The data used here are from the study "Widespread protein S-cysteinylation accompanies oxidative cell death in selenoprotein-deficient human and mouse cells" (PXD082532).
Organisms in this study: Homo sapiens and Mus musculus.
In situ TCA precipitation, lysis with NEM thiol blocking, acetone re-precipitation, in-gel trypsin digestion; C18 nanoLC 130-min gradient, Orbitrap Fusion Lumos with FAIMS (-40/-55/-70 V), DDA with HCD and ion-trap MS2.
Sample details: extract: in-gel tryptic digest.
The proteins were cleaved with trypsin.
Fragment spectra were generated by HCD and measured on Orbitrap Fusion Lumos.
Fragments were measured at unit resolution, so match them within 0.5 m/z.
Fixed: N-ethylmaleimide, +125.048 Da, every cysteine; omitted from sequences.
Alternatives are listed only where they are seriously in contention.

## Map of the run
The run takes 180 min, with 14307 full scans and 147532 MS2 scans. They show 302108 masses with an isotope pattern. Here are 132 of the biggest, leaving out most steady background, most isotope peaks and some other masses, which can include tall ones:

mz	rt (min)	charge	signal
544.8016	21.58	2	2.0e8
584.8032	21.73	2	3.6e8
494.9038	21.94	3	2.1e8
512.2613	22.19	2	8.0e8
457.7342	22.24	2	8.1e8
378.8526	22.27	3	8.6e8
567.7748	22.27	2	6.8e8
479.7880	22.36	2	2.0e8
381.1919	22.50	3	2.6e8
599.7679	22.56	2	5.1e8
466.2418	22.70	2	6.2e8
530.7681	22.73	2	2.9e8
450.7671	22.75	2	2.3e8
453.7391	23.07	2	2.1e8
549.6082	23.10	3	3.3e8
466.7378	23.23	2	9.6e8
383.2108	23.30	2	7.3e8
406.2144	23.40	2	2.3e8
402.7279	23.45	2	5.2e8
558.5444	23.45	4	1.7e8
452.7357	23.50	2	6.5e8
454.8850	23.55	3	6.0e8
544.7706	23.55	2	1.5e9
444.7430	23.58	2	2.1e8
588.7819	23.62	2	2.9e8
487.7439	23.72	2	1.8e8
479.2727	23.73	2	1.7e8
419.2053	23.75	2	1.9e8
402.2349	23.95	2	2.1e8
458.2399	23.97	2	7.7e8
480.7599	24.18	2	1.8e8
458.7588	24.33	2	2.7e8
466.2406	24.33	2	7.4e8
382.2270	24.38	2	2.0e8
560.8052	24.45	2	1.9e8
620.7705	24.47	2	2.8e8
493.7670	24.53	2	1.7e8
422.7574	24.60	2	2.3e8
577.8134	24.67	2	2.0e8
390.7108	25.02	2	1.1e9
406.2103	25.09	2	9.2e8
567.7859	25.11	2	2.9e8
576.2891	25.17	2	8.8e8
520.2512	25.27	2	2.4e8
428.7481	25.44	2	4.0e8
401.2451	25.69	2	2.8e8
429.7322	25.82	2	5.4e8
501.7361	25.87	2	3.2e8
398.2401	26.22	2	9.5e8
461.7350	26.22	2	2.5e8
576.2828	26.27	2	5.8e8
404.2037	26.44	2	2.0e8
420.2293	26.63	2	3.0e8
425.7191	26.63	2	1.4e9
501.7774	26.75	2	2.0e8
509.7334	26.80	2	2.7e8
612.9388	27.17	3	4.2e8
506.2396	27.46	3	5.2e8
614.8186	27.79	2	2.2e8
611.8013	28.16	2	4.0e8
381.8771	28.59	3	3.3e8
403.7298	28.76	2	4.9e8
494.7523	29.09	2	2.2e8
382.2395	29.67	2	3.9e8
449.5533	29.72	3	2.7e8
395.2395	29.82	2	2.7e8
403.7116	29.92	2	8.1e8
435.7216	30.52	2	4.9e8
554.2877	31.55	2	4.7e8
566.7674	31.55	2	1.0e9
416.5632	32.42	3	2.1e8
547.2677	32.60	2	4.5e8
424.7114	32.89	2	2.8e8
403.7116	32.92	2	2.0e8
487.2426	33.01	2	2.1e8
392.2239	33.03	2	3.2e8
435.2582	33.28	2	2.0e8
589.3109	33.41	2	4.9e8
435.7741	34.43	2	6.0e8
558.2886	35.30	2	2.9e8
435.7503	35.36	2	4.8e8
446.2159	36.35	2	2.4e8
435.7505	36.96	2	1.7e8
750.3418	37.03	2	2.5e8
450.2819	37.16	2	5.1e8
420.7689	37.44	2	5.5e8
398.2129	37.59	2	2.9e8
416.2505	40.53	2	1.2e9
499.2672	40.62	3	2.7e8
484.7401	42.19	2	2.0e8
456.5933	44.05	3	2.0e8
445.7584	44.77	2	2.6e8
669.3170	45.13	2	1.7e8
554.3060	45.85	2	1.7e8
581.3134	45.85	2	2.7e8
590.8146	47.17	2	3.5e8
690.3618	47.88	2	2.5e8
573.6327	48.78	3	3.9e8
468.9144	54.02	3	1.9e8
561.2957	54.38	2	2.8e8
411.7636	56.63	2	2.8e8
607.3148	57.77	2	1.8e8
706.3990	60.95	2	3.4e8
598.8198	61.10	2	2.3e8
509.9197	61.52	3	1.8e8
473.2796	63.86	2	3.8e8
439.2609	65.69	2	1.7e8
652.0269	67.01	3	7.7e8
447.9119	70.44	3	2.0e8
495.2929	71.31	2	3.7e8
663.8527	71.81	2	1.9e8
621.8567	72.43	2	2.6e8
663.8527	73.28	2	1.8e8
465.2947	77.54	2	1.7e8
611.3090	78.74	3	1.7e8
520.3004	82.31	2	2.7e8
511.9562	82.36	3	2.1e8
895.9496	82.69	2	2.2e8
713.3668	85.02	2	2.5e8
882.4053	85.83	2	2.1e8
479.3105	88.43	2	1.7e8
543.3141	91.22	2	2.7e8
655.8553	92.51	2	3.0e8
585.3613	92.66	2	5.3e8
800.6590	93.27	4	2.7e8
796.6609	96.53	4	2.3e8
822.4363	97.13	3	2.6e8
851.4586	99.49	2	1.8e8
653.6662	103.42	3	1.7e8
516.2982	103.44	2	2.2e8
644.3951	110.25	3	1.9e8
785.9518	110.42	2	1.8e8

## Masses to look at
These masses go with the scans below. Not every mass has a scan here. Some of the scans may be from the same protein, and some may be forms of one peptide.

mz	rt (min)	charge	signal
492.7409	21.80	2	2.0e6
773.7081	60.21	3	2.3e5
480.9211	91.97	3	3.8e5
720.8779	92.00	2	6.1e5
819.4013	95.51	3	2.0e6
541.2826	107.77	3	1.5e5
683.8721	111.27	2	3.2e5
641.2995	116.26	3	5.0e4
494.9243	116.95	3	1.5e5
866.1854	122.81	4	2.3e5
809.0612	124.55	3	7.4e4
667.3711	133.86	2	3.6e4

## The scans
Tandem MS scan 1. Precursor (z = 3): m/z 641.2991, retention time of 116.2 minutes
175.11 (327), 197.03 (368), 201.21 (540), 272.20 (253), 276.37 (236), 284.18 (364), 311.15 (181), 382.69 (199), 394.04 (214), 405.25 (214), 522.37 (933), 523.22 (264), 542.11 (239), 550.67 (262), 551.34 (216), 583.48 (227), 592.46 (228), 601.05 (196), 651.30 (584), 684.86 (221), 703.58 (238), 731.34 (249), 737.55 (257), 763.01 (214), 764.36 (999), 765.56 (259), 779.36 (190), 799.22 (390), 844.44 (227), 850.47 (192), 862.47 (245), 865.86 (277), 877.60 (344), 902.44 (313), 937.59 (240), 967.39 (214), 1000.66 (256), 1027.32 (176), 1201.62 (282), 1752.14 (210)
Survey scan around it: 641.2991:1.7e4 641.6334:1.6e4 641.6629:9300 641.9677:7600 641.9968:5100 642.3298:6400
Assignment: EEEGPSTSCILESLFR
Confidence: probable, 90%
Protein: Melanoma-associated antigen 1 (MAGEA1, P43355, Homo sapiens)
Assigned peaks:
- y1, 175.11
- y4, 522.37
- y5, 651.30
- y6, 764.36
- y6++, 382.69
- y7, 877.60
- b5, 542.11
- b8-H2O, 799.22
- b9-H2O, 1027.32
- b15-H2O++ or b15-NH3++, 865.86
- y6 13C, 765.56

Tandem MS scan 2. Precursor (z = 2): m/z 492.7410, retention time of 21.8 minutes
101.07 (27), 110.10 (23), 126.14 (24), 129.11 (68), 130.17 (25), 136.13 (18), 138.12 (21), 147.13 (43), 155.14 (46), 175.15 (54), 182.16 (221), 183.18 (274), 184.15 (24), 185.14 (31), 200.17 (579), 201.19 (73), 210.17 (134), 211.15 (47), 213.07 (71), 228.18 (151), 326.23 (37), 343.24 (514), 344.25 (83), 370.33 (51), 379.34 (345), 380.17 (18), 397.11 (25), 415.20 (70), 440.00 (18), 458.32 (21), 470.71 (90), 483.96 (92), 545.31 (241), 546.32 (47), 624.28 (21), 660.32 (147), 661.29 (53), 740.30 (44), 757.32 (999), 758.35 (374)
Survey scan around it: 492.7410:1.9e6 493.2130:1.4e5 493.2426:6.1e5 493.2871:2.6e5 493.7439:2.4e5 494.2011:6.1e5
Assignment: QVPDSDPAR
Confidence: secure, 99%
Protein: Melanoma-associated antigen 1 (MAGEA1, P43355, Homo sapiens)
Assigned peaks:
- y1, 175.15
- y3, 343.24
- y4, 458.32
- y5, 545.31
- y6, 660.32
- y7, 757.32
- y7++, 379.34
- b2, 228.18
- y3-NH3, 326.23
- y7-NH3, 740.30
- b2-H2O, 210.17
- b6-H2O, 624.28
- a1, 101.07
- a2, 200.17
- parent-H2O++, 483.96
- y5 13C, 546.32
- y6 13C, 661.29
- y7 13C, 758.35

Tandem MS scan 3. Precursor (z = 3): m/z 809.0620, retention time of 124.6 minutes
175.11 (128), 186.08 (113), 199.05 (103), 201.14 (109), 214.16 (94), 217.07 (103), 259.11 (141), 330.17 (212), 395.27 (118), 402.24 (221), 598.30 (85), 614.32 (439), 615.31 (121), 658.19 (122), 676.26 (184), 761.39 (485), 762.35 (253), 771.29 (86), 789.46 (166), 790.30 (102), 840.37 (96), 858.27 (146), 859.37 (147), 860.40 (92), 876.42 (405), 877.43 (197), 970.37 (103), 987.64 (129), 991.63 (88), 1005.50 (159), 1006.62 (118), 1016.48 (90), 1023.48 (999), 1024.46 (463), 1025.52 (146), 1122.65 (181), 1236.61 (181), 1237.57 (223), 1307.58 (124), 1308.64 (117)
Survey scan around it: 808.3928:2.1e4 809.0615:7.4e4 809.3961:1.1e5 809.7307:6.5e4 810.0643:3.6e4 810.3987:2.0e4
Assignment: EM[Oxidation]ALNTLSEIANVFDFPDLNR
Confidence: secure, 99%
Protein: Serine/threonine-protein kinase ATR (ATR, Q13535, Homo sapiens)
Assigned peaks:
- y1, 175.11
- y3, 402.24
- y5, 614.32
- y6, 761.39
- y8, 1023.48
- y9, 1122.65
- y10, 1236.61
- y11, 1307.58
- b6, 676.26
- b7, 789.46
- b7++, 395.27
- b9, 1005.50
- b3-H2O, 330.17
- b6-H2O, 658.19
- b7-H2O, 771.29
- b2-H2O or y4++, 259.11
- b8-NH3 or y7-NH3, 859.37
- y7 or b8, 876.42
- y5 13C, 615.31
- y6 13C, 762.35
- b7 13C, 790.30
- b9 13C, 1006.62
- y8 13C, 1024.46
- y11 13C, 1308.64

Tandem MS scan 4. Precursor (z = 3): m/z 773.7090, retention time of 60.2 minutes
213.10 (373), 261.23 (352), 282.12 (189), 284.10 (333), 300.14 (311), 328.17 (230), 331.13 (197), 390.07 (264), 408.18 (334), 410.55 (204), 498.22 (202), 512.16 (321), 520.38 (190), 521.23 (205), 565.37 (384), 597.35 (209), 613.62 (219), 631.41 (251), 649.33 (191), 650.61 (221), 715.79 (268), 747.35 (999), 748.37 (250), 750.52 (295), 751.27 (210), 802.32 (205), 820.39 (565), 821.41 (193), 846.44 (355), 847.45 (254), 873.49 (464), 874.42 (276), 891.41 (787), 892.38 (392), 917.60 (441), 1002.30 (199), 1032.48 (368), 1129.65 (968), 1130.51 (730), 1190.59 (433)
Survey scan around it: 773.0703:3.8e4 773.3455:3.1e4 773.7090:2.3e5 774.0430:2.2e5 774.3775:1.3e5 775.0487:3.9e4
Assignment: [Acetyl]-VHELQGNAPSDPDAVSAEEALK
Confidence: probable, 90%
Protein: Elongator complex protein 1 (ELP1, O95163, Homo sapiens)
Assigned peaks:
- y7, 747.35
- y8, 846.44
- y9, 917.60
- y10, 1032.48
- y11, 1129.65
- y11++, 565.37
- y15++, 750.52
- b3, 408.18
- b4, 521.23
- b4++, 261.23
- b5, 649.33
- b7, 820.39
- b7++, 410.55
- b8, 891.41
- b11, 1190.59
- b5-H2O, 631.41
- b7-H2O, 802.32
- y3 or y6++, 331.13
- y7 13C, 748.37
- b7 13C, 821.41
- b8 13C, 892.38
- y11 13C, 1130.51

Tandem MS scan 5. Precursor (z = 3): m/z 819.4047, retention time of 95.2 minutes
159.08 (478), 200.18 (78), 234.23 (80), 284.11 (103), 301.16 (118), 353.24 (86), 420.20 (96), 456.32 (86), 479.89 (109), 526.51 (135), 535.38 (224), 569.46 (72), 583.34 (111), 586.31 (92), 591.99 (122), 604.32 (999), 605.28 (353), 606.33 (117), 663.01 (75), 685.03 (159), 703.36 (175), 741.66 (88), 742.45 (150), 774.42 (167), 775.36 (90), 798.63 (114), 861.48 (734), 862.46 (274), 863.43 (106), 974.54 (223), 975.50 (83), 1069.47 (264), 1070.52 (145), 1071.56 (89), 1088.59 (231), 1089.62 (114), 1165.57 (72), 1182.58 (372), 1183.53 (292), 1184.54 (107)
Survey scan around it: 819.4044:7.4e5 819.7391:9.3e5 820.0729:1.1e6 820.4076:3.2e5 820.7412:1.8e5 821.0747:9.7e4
Assignment: TGPFAEHSNQLWNISAVPSWSK
Confidence: secure, 99%
Protein: Serine/threonine-protein phosphatase 2A activator (PTPA, Q15257, Homo sapiens)
Assigned peaks:
- y2, 234.23
- y3, 420.20
- y5, 604.32
- y6, 703.36
- y7, 774.42
- y8, 861.48
- y9, 974.54
- y10, 1088.59
- b10, 1069.47
- b10++, 535.38
- b11, 1182.58
- b11++, 591.99
- b12++, 685.03
- b14++, 798.63
- y5-H2O, 586.31
- b5-H2O, 456.32
- b11-NH3, 1165.57
- y5 13C, 605.28
- y7 13C, 775.36
- y8 13C, 862.46
- b10 13C, 1070.52
- y10 13C, 1089.62
- b11 13C, 1183.53

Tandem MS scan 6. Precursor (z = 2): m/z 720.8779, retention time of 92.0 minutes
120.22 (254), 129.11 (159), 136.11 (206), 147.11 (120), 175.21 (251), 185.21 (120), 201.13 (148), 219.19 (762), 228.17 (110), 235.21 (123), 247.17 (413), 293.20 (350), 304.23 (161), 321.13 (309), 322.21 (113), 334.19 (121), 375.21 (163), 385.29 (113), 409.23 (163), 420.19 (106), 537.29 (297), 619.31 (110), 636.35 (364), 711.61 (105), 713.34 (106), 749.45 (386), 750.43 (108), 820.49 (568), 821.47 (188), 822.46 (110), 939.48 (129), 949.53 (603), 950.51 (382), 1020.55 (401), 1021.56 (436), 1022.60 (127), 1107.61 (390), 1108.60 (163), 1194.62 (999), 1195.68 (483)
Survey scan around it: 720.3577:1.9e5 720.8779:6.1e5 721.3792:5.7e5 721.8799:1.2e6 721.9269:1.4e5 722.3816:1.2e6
Assignment: VFSSAEALVQSFR
Confidence: secure, 99%
Protein: Ubiquitin-protein ligase E3A (UBE3A, Q05086, Homo sapiens)
Assigned peaks:
- y1, 175.21
- y2, 322.21
- y3, 409.23
- y4, 537.29
- y5, 636.35
- y6, 749.45
- y6++, 375.21
- y7, 820.49
- y8, 949.53
- y9, 1020.55
- y10, 1107.61
- y11, 1194.62
- b2, 247.17
- b3, 334.19
- y2-H2O, 304.23
- y5-NH3, 619.31
- a2, 219.19
- Imm-F, 120.22
- y6 13C, 750.43
- y7 13C, 821.47
- y8 13C, 950.51
- y10 13C, 1108.60
- y11 13C, 1195.68

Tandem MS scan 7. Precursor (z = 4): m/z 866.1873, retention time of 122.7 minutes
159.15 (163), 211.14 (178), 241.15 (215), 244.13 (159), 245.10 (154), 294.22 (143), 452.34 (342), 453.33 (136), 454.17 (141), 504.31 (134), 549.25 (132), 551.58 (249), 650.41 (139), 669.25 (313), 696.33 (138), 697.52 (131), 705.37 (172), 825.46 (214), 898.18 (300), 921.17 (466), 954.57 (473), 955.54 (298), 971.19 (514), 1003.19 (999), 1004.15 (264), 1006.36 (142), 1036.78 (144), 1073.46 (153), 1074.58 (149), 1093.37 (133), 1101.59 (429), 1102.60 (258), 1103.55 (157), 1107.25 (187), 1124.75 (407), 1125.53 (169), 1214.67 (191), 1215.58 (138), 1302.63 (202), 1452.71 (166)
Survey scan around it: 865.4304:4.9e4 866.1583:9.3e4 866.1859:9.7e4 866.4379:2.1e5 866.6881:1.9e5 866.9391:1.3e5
Assignment: KPLIPFEEFINEPLNEVLEM[Oxidation]DKDYTFFK
Confidence: probable, 90%
Protein: Ubiquitin-protein ligase E3A (UBE3A, Q05086, Homo sapiens)
Assigned peaks:
- y2, 294.22
- y5, 705.37
- y11, 1452.71
- y14++, 898.18
- y16++, 1003.19
- y16+++, 669.25
- y18++, 1124.75
- b4, 452.34
- b5, 549.25
- b6, 696.33
- b7, 825.46
- b9, 1101.59
- b9++, 551.58
- b10, 1214.67
- b8 or y15++, 954.57
- b4 13C, 453.33
- b9 13C, 1102.60
- b10 13C, 1215.58

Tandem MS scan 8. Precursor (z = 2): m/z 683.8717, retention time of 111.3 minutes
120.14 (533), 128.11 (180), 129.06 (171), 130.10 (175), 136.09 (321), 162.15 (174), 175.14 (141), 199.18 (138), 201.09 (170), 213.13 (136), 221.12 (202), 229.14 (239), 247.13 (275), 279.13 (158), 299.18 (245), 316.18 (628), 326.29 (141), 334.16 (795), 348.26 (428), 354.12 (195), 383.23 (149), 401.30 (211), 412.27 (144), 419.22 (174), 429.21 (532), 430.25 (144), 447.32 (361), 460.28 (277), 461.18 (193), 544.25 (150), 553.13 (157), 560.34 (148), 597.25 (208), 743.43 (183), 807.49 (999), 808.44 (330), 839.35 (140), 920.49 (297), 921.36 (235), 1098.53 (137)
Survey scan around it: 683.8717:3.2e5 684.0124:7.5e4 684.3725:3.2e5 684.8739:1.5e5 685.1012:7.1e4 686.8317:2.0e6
Assignment: [Acetyl]-FGSLLPIHPVTSG
Confidence: probable, 90%
Protein: Serine/threonine-protein phosphatase 2A activator (PTPA, Q15257, Homo sapiens)
Assigned peaks:
- y5, 460.28
- y6, 597.25
- y6++, 299.18
- y8, 807.49
- y9, 920.49
- b2, 247.13
- b3, 334.16
- b4, 447.32
- b5, 560.34
- b2-H2O, 229.14
- b3-H2O, 316.18
- b4-H2O, 429.21
- a1, 162.15
- a4, 419.22
- Imm-F, 120.14
- b4-H2O 13C, 430.25
- y8 13C, 808.44

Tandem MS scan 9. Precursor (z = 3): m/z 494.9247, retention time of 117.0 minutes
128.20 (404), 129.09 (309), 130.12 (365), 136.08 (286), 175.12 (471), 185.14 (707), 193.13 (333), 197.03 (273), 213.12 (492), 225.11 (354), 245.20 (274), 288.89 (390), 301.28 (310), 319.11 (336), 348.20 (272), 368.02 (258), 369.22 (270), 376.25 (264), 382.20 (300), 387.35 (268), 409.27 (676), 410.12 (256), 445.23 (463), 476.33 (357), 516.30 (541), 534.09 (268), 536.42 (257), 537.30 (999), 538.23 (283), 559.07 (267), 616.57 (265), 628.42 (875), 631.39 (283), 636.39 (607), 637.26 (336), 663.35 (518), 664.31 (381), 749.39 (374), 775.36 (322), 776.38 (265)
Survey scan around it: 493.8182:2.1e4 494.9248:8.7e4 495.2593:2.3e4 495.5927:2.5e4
Compared with scan 6, this peptide measures about 42.01 Da heavier. The peaks in common include scan 6's y1, y3, y4, y5 and y6. Shifted by that mass: that scan's b3 to 376.25.
Assignment: [Acetyl]-VFSSAEALVQSFR
Confidence: probable, 90%
Protein: Ubiquitin-protein ligase E3A (UBE3A, Q05086, Homo sapiens)
Assigned peaks:
- y1, 175.12
- y3, 409.27
- y4, 537.30
- y5, 636.39
- y6, 749.39
- b3, 376.25
- b6, 663.35
- b7++, 368.02
- b4-H2O, 445.23
- b5-H2O, 516.30
- a3, 348.20
- y3 13C, 410.12
- y4 13C, 538.23
- y5 13C, 637.26

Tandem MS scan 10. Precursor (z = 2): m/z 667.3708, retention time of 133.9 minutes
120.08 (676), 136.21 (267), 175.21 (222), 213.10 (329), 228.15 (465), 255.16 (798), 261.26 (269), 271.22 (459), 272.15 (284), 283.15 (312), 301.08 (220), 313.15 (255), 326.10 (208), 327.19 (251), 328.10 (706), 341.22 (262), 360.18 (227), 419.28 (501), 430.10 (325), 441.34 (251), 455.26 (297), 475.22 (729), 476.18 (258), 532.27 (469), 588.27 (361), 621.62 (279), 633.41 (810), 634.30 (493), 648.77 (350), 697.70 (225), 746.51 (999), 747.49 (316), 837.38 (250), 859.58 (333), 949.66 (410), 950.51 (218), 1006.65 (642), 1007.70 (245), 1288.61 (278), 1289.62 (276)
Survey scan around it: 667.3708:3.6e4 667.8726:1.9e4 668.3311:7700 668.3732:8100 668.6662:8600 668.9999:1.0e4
Assignment: CVFLLTLFPR
Confidence: secure, 99%
Protein: Serine/threonine-protein kinase ATR (ATR, Q13535, Homo sapiens)
Assigned peaks:
- y1, 175.21
- y3, 419.28
- y4, 532.27
- y5, 633.41
- y6, 746.51
- y7, 859.58
- y8, 1006.65
- b2, 328.10
- b3, 475.22
- b4, 588.27
- y2-NH3, 255.16
- Imm-F, 120.08
- b3 13C, 476.18
- y6 13C, 747.49
- y8 13C, 1007.70

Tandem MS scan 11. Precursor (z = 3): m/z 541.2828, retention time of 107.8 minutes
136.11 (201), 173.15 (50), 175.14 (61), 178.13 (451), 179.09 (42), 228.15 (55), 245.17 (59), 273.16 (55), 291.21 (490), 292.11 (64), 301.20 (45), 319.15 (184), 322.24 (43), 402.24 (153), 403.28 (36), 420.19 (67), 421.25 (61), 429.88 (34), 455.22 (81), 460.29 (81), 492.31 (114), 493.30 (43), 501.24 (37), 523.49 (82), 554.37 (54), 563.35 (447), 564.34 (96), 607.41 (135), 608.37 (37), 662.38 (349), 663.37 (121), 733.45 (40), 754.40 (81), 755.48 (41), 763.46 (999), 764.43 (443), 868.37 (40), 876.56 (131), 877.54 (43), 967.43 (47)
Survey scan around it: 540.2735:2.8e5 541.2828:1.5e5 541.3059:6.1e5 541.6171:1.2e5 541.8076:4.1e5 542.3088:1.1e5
Assignment: [Acetyl]-ANINVENAFFTLAR
Confidence: outside chance, 35%
Protein: Ras-related protein Rab-8A (RAB8A, P61006, Homo sapiens), if the peptide is right
Assigned peaks:
- y1, 175.14
- y4, 460.29
- y5, 607.41
- y6, 754.40
- b4, 455.22
- b5, 554.37
- b8, 868.37
- y5 13C, 608.37
- y6 13C, 755.48

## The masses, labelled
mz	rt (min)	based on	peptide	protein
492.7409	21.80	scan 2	QVPDSDPAR	MAGEA1
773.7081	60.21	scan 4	[Acetyl]-VHELQGNAPSDPDAVSAEEALK	ELP1
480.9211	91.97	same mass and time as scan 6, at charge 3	VFSSAEALVQSFR	UBE3A
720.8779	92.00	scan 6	VFSSAEALVQSFR	UBE3A
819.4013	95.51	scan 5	TGPFAEHSNQLWNISAVPSWSK	PTPA
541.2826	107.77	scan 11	[Acetyl]-ANINVENAFFTLAR (only a guess)	RAB8A, if the peptide is right
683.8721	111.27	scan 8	[Acetyl]-FGSLLPIHPVTSG	PTPA
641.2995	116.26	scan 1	EEEGPSTSCILESLFR	MAGEA1
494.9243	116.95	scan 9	[Acetyl]-VFSSAEALVQSFR	UBE3A
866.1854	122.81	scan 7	KPLIPFEEFINEPLNEVLEM[Oxidation]DKDYTFFK	UBE3A
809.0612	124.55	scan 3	EM[Oxidation]ALNTLSEIANVFDFPDLNR	ATR
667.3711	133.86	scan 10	CVFLLTLFPR	ATR

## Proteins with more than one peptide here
- Scans 1 and 2: 2 peptides of Melanoma-associated antigen 1 (MAGEA1, P43355, Homo sapiens). These scans cover residues 84-99 and 253-261 of its 309 residues.
- Scans 3 and 10: 2 peptides of Serine/threonine-protein kinase ATR (ATR, Q13535, Homo sapiens). These scans cover residues 636-645 and 969-989 of its 2644 residues.
- Scans 5 and 8: 2 peptides of Serine/threonine-protein phosphatase 2A activator (PTPA, Q15257, Homo sapiens). These scans cover residues 300-321 and 346-358 of its 358 residues.
- Scans 6, 7 and 9: 2 peptides of Ubiquitin-protein ligase E3A (UBE3A, Q05086, Homo sapiens). These scans cover residues 156-168 and 441-468 of its 875 residues.